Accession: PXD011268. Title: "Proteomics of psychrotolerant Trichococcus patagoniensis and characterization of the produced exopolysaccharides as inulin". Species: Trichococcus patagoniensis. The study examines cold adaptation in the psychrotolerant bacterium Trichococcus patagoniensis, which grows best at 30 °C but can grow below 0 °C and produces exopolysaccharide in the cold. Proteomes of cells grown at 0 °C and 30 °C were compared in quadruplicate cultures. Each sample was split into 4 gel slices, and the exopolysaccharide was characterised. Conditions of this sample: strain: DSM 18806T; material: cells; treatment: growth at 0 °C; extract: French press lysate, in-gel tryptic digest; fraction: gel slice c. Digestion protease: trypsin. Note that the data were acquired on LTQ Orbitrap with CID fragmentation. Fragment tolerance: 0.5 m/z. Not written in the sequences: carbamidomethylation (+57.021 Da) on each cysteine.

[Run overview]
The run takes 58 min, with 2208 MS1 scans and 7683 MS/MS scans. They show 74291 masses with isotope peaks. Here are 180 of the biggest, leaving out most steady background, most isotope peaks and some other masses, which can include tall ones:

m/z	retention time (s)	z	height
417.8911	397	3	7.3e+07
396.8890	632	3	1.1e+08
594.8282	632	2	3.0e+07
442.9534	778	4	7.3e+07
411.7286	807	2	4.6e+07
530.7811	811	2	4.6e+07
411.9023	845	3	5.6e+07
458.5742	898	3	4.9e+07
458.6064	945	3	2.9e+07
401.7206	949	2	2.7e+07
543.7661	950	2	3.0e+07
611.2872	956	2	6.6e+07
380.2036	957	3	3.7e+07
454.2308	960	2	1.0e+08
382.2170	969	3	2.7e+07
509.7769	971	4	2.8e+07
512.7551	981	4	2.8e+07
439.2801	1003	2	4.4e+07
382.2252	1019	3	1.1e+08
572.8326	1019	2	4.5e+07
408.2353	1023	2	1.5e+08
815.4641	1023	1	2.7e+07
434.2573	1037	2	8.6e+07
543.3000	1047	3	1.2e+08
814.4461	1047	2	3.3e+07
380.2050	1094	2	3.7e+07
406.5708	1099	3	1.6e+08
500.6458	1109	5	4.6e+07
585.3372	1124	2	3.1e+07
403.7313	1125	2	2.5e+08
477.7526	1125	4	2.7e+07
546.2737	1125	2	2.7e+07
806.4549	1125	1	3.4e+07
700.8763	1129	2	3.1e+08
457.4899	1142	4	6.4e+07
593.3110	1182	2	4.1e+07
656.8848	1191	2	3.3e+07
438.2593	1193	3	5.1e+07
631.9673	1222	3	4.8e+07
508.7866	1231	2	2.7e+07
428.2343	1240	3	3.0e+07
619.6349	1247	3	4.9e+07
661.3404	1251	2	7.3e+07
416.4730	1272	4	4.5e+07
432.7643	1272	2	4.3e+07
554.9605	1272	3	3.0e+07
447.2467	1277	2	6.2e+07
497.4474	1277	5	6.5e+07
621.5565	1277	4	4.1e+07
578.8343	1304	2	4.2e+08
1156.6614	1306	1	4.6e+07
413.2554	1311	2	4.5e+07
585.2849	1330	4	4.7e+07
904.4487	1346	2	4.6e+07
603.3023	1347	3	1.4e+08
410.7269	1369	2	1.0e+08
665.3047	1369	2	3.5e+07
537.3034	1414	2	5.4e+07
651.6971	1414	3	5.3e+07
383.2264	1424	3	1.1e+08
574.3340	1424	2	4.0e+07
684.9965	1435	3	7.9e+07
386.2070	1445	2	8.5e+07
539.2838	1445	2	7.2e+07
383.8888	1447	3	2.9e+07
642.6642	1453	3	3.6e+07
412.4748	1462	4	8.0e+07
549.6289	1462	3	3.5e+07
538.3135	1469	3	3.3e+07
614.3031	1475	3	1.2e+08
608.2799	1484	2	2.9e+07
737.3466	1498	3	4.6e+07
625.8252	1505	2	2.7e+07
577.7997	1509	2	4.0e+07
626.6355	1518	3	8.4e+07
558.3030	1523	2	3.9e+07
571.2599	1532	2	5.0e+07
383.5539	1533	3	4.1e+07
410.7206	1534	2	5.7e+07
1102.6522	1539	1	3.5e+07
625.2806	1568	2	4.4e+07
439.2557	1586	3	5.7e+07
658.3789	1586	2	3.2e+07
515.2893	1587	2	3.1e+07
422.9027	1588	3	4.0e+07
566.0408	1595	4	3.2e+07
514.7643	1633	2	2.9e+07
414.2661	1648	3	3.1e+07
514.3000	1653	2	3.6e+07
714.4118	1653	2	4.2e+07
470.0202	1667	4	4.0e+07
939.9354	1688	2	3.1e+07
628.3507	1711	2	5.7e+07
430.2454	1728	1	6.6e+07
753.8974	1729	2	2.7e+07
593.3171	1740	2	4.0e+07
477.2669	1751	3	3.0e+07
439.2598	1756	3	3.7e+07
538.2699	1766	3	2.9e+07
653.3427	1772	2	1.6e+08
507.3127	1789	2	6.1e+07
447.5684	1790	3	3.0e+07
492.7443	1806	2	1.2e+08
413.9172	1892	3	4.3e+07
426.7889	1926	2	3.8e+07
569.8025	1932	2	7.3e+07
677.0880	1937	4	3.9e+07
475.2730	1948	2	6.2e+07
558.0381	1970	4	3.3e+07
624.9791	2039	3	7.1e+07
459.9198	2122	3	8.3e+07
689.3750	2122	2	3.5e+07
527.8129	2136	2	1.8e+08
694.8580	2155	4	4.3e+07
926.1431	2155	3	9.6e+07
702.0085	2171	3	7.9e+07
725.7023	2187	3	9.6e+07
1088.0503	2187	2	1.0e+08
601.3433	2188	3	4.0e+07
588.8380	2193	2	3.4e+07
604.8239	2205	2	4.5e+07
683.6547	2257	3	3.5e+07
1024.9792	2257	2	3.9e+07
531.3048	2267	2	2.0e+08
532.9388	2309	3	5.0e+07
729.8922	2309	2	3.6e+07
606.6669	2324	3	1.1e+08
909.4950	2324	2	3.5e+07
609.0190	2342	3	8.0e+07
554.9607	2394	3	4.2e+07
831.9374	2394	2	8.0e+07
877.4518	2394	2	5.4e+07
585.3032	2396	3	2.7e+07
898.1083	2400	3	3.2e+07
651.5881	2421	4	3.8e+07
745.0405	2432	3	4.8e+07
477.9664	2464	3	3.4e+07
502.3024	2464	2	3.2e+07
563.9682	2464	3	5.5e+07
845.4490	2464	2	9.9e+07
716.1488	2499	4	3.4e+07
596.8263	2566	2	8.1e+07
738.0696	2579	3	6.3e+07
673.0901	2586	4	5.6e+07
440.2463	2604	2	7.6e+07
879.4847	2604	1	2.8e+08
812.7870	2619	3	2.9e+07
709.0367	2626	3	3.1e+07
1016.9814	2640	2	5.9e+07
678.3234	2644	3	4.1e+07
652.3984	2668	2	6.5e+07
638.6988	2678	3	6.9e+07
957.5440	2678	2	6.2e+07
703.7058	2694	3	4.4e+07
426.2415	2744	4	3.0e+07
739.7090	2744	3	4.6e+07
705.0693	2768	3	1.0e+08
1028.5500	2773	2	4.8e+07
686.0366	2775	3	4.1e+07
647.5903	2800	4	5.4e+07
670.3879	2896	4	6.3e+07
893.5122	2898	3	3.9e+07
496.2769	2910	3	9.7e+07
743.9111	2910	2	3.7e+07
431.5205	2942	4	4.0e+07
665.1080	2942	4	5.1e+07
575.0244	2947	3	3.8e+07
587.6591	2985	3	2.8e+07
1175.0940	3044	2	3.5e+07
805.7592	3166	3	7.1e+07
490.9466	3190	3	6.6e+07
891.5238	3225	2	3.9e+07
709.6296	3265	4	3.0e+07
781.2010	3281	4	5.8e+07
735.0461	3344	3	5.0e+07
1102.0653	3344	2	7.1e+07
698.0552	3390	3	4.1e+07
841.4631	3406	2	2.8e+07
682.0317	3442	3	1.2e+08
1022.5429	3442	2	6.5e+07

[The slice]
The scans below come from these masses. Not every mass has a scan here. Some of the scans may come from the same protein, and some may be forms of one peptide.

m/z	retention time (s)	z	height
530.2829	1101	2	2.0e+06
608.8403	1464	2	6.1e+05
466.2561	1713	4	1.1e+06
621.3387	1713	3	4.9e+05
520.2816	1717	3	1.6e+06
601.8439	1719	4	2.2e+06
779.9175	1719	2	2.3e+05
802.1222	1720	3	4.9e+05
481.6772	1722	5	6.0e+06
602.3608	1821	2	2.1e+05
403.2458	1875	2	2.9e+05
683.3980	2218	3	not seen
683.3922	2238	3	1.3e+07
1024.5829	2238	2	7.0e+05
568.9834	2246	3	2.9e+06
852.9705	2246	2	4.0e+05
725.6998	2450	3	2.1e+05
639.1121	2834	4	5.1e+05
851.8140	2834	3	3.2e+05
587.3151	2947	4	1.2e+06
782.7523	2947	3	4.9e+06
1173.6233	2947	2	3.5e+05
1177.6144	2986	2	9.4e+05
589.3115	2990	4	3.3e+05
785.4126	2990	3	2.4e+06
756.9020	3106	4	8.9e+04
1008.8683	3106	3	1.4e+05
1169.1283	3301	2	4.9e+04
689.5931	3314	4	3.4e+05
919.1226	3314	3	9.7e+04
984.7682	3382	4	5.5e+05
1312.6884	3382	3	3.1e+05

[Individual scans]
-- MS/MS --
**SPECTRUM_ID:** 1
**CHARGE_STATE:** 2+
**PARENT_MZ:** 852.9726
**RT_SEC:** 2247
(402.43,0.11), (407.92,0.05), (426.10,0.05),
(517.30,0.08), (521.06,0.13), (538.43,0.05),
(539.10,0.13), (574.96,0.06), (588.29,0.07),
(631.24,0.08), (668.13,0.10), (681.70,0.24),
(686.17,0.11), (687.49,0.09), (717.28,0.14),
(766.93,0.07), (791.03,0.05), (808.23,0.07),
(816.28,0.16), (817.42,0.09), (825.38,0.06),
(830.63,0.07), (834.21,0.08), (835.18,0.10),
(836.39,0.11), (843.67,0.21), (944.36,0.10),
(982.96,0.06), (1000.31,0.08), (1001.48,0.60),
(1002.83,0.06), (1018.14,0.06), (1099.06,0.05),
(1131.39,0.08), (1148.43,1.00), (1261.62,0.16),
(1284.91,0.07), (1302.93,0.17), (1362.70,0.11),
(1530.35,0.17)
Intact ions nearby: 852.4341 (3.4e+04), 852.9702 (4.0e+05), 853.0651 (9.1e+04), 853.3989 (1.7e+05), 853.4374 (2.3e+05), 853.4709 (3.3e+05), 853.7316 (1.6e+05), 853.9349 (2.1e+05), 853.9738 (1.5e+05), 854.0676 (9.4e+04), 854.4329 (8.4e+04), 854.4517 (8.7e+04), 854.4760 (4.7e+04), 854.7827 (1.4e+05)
Peak identities: 402.43 y3+ +KVR | 517.30 y4+ +D | 588.29 y5+ +A | 687.49 y6+ +V | 816.28 y7+ +E | 944.36 y8+ +Q | 1001.48 y9+ +G | 1148.43 y10+ +F | 574.96 y10++ | 1261.62 y11+ +I | 631.24 y11++ | 1362.70 y12+ +T | 681.70 y12++ | 717.28 y13++ +A | 766.93 y14++ +V | 1131.39 y10-NH3+ | 426.10 b5-H2O+ | 539.10 b6-H2O+ | 686.17 b7-H2O+ | 1000.31 b10-H2O+ | 843.67 parent-H2O++ | 817.42 y7+ 13C
Leading candidate: ATVATIFGQEVADKVR (0.99)

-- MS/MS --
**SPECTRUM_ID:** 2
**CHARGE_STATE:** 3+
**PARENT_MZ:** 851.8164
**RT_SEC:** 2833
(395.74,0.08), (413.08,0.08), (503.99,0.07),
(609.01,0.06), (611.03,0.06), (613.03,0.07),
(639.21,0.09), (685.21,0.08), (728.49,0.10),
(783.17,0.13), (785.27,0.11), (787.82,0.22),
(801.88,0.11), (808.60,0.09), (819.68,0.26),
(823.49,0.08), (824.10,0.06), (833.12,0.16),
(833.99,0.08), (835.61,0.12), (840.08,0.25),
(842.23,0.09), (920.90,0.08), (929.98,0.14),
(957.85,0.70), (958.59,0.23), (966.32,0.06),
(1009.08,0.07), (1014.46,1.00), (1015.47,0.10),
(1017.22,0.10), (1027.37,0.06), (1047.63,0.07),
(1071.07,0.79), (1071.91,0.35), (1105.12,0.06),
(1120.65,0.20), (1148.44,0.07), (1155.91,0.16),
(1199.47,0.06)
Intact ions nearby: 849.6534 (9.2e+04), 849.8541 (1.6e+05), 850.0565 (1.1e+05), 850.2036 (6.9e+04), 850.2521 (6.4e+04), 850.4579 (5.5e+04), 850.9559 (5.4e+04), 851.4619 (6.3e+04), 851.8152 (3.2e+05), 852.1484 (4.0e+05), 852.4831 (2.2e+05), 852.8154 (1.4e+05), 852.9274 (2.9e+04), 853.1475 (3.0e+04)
Peak identities: 785.27 y6+ | 929.98 y16++ | 1014.46 y18++ +LG | 1071.07 y19++ +I | 1120.65 y20++ +V | 819.68 b16-H2O++ | 639.21 b6+ or y17+++ | 957.85 y17++ or b18-H2O++
Leading candidate: ELAVILGESALSKTDKLYVQFTK (0.90)

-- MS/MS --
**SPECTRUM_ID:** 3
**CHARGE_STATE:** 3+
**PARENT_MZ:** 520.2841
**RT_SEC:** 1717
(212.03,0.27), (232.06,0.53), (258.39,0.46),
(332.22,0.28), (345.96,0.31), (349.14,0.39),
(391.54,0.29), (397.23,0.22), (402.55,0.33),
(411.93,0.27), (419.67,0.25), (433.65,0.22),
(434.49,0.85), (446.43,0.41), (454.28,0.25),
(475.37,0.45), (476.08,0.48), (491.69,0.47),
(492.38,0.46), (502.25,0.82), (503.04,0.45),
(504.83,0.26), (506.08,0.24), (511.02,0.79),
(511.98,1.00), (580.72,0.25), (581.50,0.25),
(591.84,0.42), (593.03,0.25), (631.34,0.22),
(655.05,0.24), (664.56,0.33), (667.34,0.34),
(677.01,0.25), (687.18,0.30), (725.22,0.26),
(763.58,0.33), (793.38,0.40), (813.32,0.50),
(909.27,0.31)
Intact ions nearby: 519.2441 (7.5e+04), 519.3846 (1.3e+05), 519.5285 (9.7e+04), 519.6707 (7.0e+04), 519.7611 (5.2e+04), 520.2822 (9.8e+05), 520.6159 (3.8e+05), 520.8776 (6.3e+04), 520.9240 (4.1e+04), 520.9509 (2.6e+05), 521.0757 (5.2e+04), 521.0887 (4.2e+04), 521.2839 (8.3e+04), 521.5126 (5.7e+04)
Peak identities: 232.06 y2+ +GR | 793.38 y7+ | 397.23 y7++ | 446.43 y8++ +V | 687.18 y13++ | 667.34 b7+ | 491.69 b10++ +VSE | 664.56 b13++ +DMV
Leading candidate: GKPLSIAVSEDMVGR (0.90)

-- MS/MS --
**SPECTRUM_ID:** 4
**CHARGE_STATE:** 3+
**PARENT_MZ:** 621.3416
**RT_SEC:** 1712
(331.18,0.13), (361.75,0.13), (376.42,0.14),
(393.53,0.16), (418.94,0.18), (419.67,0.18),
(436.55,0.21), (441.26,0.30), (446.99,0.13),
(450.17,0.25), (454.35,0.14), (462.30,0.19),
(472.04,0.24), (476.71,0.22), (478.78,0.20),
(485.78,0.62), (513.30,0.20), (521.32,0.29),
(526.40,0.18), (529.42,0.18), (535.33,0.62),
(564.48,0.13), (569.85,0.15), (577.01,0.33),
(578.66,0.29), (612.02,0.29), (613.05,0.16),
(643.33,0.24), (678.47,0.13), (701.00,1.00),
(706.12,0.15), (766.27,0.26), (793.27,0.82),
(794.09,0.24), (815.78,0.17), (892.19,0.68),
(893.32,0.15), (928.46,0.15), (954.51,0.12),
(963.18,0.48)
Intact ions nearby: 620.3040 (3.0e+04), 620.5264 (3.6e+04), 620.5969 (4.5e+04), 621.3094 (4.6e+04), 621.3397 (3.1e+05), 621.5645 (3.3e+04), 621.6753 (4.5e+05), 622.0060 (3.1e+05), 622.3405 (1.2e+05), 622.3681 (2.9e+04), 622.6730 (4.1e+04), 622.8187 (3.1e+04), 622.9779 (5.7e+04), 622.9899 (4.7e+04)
Relative to scan 3, the neutral mass is about 303.17 Da heavier. The peaks in common include that scan's y7+. Moved by the same mass, divided by the ion's charge: that scan's b10++ to 643.33 (b12++ here), b13++ to 815.78 (b15++ here).
Peak identities: 331.18 y3+ +VGR | 577.01 y5+ +DM | 706.12 y6+ +E | 793.27 y7+ +S | 892.19 y8+ +V | 446.99 y8++ | 963.18 y9+ +A | 393.53 b7++ | 450.17 b8++ +I | 485.78 b9++ +A | 535.33 b10++ +V | 578.66 b11++ +S | 643.33 b12++ +E | 701.00 b13++ +D | 766.27 b14++ +M | 815.78 b15++ +V | 472.04 b4-NH3+ | 441.26 b8-H2O++ | 476.71 b9-H2O++ | 569.85 b11-H2O++ | 794.09 y7+ 13C | 893.32 y8+ 13C
Leading candidate: FRGKPLSIAVSEDMVGR (0.99)

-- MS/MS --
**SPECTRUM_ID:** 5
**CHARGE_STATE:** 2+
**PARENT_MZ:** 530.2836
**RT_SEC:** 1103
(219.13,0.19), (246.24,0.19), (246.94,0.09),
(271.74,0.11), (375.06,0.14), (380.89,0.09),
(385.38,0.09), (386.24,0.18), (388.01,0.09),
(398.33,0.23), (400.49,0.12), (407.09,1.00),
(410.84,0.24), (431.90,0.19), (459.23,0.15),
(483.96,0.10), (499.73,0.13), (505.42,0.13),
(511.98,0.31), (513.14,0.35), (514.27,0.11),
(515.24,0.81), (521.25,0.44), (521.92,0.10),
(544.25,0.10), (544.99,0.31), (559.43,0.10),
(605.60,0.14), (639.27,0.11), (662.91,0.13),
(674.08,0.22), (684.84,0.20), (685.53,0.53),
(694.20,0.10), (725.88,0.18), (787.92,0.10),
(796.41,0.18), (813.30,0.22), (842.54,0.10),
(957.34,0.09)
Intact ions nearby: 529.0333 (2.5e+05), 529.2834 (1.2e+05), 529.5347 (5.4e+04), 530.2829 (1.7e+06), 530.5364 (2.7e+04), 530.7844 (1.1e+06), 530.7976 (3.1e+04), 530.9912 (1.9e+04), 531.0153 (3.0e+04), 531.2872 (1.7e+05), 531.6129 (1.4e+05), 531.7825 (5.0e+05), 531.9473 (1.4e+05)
Peak identities: 386.24 y3+ +NPR | 515.24 y4+ +E | 685.53 y6+ +GI | 813.30 y7+ +Q | 407.09 y7++ | 246.94 b2+ +FV | 375.06 b3+ +Q | 544.99 b5+ +GI | 674.08 b6+ +E | 219.13 a2+ | 521.25 parent-H2O++
Leading candidate: FVQGIENPR (0.99)

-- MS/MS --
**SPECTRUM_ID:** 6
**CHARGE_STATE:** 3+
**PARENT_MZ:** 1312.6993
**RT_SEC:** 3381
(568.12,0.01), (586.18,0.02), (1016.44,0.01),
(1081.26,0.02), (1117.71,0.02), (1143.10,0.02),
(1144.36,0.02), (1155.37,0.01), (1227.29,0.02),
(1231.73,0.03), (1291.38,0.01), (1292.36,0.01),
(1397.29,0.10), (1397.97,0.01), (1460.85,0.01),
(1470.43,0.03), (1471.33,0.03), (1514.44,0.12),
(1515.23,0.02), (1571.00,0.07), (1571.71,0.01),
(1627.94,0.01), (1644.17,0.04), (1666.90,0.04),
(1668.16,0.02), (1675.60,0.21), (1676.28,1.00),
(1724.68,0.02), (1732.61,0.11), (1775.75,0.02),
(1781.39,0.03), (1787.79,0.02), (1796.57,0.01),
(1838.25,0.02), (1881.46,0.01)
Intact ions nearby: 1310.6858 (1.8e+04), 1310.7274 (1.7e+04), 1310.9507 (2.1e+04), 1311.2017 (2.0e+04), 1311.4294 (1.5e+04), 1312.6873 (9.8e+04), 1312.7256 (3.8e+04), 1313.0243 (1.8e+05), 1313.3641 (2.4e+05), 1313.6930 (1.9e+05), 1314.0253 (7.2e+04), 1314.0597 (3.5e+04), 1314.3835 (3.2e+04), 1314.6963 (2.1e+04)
Peak identities: 1775.75 y16+ | 1397.29 y25++ | 1514.44 y27++ +SM[+15.9949] | 1571.00 y28++ +L | 1676.28 y30++ +PI | 1732.61 y31++ +I | 1231.73 y33+++ +TQ | 1668.16 b31++ | 1781.39 b33++ +II | 1666.90 y30-H2O++
Leading candidate: GSVTQIPILSM[+15.9949]PEDDITHPIPDLTGYITEGQIILSR (0.90)

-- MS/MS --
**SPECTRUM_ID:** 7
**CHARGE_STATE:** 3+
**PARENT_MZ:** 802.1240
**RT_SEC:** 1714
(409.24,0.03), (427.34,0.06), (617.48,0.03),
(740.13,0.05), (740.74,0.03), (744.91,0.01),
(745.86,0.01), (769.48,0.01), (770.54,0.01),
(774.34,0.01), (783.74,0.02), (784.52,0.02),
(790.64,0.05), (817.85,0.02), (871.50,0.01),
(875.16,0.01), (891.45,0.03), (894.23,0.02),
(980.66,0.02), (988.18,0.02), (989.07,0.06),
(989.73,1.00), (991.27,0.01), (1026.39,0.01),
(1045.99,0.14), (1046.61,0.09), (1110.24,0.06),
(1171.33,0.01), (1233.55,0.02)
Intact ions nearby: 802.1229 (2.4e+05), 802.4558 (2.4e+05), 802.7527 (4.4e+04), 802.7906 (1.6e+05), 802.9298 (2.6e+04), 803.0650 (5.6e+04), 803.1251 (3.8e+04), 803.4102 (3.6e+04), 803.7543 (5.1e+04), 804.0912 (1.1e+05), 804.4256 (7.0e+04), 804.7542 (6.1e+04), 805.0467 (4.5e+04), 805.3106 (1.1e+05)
Peak identities: 1233.55 y11+ | 617.48 y11++ | 891.45 y17++ | 989.73 y19++ +PV | 1045.99 y20++ +L | 1110.24 y21++ +K | 740.74 y21+++ | 427.34 b4+ | 980.66 y19-H2O++ | 409.24 b4-H2O+
Leading candidate: GQKLPVFSGSGLPHKELAAQIAR (0.90)

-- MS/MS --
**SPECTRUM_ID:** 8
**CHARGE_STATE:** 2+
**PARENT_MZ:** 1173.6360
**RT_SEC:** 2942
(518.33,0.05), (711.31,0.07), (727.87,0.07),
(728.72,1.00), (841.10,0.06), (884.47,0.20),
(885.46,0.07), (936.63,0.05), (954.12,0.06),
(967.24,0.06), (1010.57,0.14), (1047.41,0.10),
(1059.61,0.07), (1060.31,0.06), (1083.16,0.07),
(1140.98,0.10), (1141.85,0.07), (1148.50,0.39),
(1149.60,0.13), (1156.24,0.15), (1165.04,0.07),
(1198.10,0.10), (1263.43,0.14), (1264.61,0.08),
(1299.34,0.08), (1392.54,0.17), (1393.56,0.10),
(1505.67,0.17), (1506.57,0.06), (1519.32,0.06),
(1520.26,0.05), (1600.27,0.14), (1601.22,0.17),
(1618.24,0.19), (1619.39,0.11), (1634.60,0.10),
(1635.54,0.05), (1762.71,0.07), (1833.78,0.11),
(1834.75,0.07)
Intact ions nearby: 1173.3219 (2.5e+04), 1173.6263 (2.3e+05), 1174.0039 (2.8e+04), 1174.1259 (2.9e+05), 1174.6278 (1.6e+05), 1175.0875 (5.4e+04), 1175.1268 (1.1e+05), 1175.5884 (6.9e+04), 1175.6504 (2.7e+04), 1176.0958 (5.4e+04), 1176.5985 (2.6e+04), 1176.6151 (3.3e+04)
Peak identities: 518.33 y4+ | 728.72 y6+ +PI | 884.47 y8+ +GV | 1047.41 y9+ +Y | 1148.50 y10+ +T | 1263.43 y11+ +D | 1392.54 y12+ +E | 1505.67 y13+ +I | 1634.60 y14+ +E | 1762.71 y15+ +Q | 1833.78 y16+ +A | 967.24 y17++ +V | 1010.57 y18++ +S | 841.10 b8+ | 954.12 b9+ +I | 1083.16 b10+ +E | 1299.34 b12+ +DT | 1519.32 b14+ +YG | 711.31 y6-NH3+ | 885.46 y8+ 13C | 1149.60 y10+ 13C | 1264.61 y11+ 13C | 1393.56 y12+ 13C | 1506.57 y13+ 13C | 1520.26 b14+ 13C | 1635.54 y14+ 13C | 1834.75 y16+ 13C
Leading candidate: NLVSVAQEIEDTYGVPITNKR (0.90)

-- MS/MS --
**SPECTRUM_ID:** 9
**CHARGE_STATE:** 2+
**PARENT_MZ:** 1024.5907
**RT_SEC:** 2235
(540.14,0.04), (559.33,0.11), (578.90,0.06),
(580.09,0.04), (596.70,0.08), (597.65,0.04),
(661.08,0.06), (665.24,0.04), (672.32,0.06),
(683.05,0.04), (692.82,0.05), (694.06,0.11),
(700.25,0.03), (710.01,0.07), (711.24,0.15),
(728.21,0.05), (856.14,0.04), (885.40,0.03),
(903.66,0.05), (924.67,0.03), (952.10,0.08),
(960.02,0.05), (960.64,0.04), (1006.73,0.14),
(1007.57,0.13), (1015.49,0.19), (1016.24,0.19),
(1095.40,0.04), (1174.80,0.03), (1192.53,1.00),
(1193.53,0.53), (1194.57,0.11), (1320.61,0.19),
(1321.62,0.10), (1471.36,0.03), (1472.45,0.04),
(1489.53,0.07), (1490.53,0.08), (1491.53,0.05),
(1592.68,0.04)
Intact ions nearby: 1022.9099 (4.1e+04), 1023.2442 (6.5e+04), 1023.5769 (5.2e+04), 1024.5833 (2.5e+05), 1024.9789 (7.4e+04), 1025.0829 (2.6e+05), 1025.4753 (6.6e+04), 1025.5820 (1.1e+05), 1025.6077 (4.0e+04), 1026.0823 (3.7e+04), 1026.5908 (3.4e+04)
Peak identities: 559.33 y5+ | 672.32 y6+ +L | 885.40 y8+ +NV | 1095.40 y10+ +PI | 1192.53 y11+ +P | 596.70 y11++ | 1320.61 y12+ +K | 1490.53 y14+ +GI | 903.66 y17++ +NNS | 960.02 y18++ +L | 728.21 b7+ | 856.14 b8+ +K | 1489.53 b14+ | 540.14 b5-H2O+ | 710.01 b7-H2O+ | 711.24 b7-NH3+ | 700.25 a7+ | 1015.49 parent-H2O++ | 1193.53 y11+ 13C | 1321.62 y12+ 13C | 1491.53 y14+ 13C
Leading candidate: ELNNSGIKPPINVLPSLSR (0.99)

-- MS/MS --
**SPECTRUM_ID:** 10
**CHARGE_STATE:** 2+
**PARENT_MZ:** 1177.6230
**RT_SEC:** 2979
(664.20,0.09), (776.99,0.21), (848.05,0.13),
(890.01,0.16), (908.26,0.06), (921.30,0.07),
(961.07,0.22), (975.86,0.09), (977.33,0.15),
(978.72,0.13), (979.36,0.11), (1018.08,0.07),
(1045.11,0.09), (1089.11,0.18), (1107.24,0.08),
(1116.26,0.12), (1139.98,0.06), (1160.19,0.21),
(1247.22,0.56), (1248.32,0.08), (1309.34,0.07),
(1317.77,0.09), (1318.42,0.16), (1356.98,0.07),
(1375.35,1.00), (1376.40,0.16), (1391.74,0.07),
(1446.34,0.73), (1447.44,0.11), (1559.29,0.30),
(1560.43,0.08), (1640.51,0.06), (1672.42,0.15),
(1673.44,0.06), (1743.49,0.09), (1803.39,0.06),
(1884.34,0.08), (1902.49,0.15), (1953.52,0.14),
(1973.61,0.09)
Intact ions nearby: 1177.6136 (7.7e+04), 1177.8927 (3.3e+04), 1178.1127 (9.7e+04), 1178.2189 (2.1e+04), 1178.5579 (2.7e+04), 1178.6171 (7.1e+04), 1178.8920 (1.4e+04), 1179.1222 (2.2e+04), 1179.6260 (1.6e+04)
Peak identities: 1045.11 y9+ | 1160.19 y10+ +D | 1247.22 y11+ +S | 1318.42 y12+ +A | 1375.35 y13+ +G | 1446.34 y14+ +A | 1559.29 y15+ +I | 1672.42 y16+ +L | 1743.49 y17+ +A | 1953.52 y19+ +PI | 977.33 y19++ | 908.26 b9+ | 979.36 b10+ +A | 1107.24 b12+ +GA | 1309.34 b14+ +SD | 1640.51 b17+ +DTD | 1902.49 b19+ +YV | 1973.61 b20+ +A | 664.20 b7-H2O+ | 1248.32 y11+ 13C | 1376.40 y13+ 13C | 1447.44 y14+ 13C | 1560.43 y15+ 13C | 1673.44 y16+ 13C
Leading candidate: ISVTPIALIAGASDDTDYVAYAK (0.99)

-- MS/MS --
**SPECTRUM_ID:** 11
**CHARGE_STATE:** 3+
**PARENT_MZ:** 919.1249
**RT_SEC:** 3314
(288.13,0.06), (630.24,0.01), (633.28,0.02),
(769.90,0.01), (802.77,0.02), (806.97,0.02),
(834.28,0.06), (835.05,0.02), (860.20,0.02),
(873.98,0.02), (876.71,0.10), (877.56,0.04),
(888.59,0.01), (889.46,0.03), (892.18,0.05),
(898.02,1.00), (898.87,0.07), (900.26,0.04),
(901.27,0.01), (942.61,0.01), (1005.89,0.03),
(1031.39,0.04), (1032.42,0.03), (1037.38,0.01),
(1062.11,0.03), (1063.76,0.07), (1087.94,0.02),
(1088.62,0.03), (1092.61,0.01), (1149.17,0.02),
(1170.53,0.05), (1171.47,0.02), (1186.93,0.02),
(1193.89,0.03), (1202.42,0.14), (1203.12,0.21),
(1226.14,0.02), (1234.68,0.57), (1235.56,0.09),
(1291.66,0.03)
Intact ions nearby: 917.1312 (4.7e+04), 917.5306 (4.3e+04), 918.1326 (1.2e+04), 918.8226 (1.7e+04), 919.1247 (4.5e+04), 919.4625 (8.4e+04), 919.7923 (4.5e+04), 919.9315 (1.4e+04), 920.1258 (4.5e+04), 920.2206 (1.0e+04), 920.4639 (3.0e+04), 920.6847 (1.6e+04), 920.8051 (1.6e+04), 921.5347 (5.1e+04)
Peak identities: 288.13 y2+ +IR | 834.28 y13++ | 892.18 y14++ +D | 1062.11 y17++ +NIL | 1170.53 y19++ +TD | 633.28 b5+ | 1088.62 b9+ | 876.71 b14++ | 1005.89 b16++ +EE | 1063.76 b17++ +D | 1234.68 b20++ +NLD
Leading candidate: M[+15.9949]LRTDNILDTIRM[+15.9949]FEEDNLDIR (0.90)

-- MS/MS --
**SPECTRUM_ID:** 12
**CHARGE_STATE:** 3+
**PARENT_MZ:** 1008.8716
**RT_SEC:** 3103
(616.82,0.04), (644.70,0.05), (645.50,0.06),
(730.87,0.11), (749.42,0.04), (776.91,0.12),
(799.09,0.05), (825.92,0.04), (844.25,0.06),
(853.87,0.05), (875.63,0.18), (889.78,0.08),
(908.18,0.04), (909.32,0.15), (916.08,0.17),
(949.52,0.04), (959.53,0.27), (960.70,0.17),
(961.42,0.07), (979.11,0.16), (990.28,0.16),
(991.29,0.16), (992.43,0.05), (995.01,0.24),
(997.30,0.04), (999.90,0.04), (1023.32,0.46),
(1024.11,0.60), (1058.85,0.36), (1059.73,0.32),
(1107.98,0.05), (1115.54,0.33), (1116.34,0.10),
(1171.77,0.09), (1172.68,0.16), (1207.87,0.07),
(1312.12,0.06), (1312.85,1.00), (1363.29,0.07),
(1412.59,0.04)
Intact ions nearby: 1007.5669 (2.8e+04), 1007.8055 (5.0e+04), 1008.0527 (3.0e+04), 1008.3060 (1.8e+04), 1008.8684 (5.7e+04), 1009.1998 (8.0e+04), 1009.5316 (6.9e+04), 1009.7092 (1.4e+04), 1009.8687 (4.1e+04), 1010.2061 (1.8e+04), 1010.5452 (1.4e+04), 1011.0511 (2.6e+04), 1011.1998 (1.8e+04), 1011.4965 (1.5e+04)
Peak identities: 916.08 y17++ | 959.53 y18++ +S | 995.01 y19++ +A | 1023.32 y20++ +G | 1058.85 y21++ +A | 1115.54 y22++ +I | 1207.87 y24++ +AL | 1312.85 y26++ +PI | 875.63 y26+++ | 1363.29 y27++ +T | 909.32 y27+++ | 1412.59 y28++ +V
Leading candidate: ISVTPIALIAGASDDTDYVAYAKTLDAAAK (0.90)

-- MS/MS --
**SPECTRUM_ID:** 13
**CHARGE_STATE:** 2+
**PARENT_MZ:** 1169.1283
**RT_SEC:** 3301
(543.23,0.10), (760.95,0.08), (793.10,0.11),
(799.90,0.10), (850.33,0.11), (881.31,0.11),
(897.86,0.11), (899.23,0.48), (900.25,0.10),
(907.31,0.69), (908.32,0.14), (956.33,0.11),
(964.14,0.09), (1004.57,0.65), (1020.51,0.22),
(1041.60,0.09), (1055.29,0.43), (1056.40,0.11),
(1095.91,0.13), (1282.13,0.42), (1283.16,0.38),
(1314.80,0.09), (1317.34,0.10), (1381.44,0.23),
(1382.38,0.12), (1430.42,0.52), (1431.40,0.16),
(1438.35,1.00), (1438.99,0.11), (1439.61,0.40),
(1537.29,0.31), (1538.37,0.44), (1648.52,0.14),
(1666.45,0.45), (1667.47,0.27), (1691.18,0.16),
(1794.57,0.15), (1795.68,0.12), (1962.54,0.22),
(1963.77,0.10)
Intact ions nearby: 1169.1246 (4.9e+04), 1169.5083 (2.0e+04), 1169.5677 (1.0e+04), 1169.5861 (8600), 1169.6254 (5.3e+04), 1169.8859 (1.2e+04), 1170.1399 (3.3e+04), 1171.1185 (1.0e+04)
Peak identities: 793.10 y7+ | 850.33 y8+ +G | 907.31 y9+ +G | 1020.51 y10+ +I | 1381.44 y13+ +VDF | 1438.35 y14+ +G | 1666.45 y16+ +EV | 1794.57 y17+ +K | 897.86 y17++ | 1004.57 y20++ +AAA | 543.23 b6+ | 899.23 b9+ +KEV | 956.33 b10+ +G | 1055.29 b11+ +V | 1317.34 b13+ +DF | 1430.42 b14+ +I | 1962.54 b20+ | 1095.91 b22++ +VE | 1648.52 y16-H2O+ | 881.31 b9-H2O+ | 900.25 b9+ 13C | 908.32 y9+ 13C | 1056.40 b11+ 13C | 1382.38 y13+ 13C | 1431.40 b14+ 13C | 1667.47 y16+ 13C | 1795.68 y17+ 13C
Leading candidate: TLDAAAKEVGVDFIGGFSALVEK (0.99)

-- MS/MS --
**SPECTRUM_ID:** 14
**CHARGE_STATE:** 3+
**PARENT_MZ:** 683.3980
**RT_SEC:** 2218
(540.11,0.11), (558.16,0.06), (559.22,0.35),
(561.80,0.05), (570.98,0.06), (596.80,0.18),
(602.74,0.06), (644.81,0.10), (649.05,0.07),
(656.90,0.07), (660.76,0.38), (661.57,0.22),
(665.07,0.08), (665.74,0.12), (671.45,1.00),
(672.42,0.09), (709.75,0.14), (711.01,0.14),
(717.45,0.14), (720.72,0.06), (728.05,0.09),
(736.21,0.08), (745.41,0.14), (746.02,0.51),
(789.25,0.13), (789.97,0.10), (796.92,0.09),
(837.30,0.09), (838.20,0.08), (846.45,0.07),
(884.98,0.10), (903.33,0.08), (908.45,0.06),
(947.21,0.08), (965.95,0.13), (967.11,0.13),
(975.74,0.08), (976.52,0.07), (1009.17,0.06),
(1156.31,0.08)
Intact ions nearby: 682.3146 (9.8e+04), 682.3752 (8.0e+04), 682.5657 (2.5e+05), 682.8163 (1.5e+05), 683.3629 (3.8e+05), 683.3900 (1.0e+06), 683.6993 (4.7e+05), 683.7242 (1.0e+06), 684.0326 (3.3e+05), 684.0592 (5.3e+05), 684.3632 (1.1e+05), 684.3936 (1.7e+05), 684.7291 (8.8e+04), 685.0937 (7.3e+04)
Same neutral mass as scan 9, at another charge and at about the same time. Recurring here: scan 9's y5+, y11++ and y17++.
Peak identities: 559.22 y5+ | 596.80 y11++ | 660.76 y12++ +K | 717.45 y13++ +I | 746.02 y14++ +G | 789.25 y15++ +S | 846.45 y16++ +N | 903.33 y17++ +N | 602.74 y17+++ | 558.16 b5+ | 745.41 b14++ | 884.98 b17-H2O++
Leading candidate: ELNNSGIKPPINVLPSLSR (0.90)

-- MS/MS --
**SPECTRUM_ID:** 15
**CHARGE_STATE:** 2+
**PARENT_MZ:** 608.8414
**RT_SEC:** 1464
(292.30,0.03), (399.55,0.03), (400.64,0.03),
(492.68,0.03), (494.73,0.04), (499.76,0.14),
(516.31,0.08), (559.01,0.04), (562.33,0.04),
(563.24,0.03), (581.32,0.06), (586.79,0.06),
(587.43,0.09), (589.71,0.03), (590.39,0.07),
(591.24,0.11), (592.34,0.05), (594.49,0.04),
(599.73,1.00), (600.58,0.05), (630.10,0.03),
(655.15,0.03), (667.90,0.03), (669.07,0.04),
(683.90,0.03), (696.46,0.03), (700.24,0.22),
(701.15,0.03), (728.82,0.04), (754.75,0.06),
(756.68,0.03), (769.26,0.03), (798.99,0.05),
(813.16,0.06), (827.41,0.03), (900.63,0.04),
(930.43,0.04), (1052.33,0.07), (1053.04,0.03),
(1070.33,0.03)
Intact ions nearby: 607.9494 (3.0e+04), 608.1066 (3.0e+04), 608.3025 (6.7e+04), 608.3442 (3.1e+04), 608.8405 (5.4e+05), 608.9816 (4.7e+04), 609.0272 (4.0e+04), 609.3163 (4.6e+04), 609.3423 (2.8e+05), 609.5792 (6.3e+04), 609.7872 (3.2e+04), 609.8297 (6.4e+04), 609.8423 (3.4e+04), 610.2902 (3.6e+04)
Peak identities: 516.31 y5+ | 587.43 y6+ +A | 700.24 y7+ +L | 930.43 y9+ +MV | 630.10 b6+ | 599.73 parent-H2O++
Leading candidate: QASMVLAAQAVK (0.99)

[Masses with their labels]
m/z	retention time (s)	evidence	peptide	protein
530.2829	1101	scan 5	FVQGIENPR	plsX
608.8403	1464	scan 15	QASMVLAAQAVK	plsX
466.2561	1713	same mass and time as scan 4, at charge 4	FRGKPLSIAVSEDMVGR	atpB
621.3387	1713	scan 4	FRGKPLSIAVSEDMVGR	atpB
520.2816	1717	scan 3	GKPLSIAVSEDMVGR	atpB
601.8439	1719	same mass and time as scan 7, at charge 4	GQKLPVFSGSGLPHKELAAQIAR	atpB
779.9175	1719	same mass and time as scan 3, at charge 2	GKPLSIAVSEDMVGR	atpB
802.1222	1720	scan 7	GQKLPVFSGSGLPHKELAAQIAR	atpB
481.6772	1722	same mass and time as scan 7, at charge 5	GQKLPVFSGSGLPHKELAAQIAR	atpB
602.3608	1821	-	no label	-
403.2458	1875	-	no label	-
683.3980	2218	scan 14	ELNNSGIKPPINVLPSLSR	atpB
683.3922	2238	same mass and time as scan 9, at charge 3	ELNNSGIKPPINVLPSLSR	atpB
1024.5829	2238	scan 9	ELNNSGIKPPINVLPSLSR	atpB
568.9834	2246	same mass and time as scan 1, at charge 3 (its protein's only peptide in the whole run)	ATVATIFGQEVADKVR	tpiA (rests on one peptide)
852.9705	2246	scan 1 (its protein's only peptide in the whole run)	ATVATIFGQEVADKVR	tpiA (rests on one peptide)
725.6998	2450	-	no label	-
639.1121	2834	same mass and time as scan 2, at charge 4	ELAVILGESALSKTDKLYVQFTK	atpB
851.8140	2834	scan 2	ELAVILGESALSKTDKLYVQFTK	atpB
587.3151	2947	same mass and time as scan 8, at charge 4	NLVSVAQEIEDTYGVPITNKR	UPF0210 protein C8U37_111108 (A0A2T5IJL5)
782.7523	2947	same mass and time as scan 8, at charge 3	NLVSVAQEIEDTYGVPITNKR	UPF0210 protein C8U37_111108 (A0A2T5IJL5)
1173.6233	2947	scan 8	NLVSVAQEIEDTYGVPITNKR	UPF0210 protein C8U37_111108 (A0A2T5IJL5)
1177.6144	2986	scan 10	ISVTPIALIAGASDDTDYVAYAK	UPF0210 protein C8U37_111108 (A0A2T5IJL5)
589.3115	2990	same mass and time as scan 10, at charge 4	ISVTPIALIAGASDDTDYVAYAK	UPF0210 protein C8U37_111108 (A0A2T5IJL5)
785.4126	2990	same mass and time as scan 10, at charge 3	ISVTPIALIAGASDDTDYVAYAK	UPF0210 protein C8U37_111108 (A0A2T5IJL5)
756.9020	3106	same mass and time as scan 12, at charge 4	ISVTPIALIAGASDDTDYVAYAKTLDAAAK	UPF0210 protein C8U37_111108 (A0A2T5IJL5)
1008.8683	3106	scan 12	ISVTPIALIAGASDDTDYVAYAKTLDAAAK	UPF0210 protein C8U37_111108 (A0A2T5IJL5)
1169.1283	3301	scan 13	TLDAAAKEVGVDFIGGFSALVEK	UPF0210 protein C8U37_111108 (A0A2T5IJL5)
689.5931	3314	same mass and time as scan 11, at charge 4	M[+15.9949]LRTDNILDTIRM[+15.9949]FEEDNLDIR	UPF0210 protein C8U37_111108 (A0A2T5IJL5)
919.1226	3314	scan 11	M[+15.9949]LRTDNILDTIRM[+15.9949]FEEDNLDIR	UPF0210 protein C8U37_111108 (A0A2T5IJL5)
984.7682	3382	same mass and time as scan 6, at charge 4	GSVTQIPILSM[+15.9949]PEDDITHPIPDLTGYITEGQIILSR	atpB
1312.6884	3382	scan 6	GSVTQIPILSM[+15.9949]PEDDITHPIPDLTGYITEGQIILSR	atpB

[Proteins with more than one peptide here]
- Scans 2, 3, 4, 6, 7, 9 and 14: 6 peptides of V-type ATP synthase beta chain (atpB, A0A2T5IRH0). These scans cover residues 72-88, 144-166, 296-350 and 384-406 of its 458 residues.
- Scans 5 and 15: 2 peptides of Phosphate acyltransferase (plsX, A0A2T5IAE9). These scans cover residues 80-91 and 169-177 of its 346 residues.
- Scans 8, 10, 11, 12 and 13: 5 peptides of UPF0210 protein C8U37_111108 (C8U37_111108, A0A2T5IJL5). These scans cover residues 1-22 and 55-121 of its 452 residues.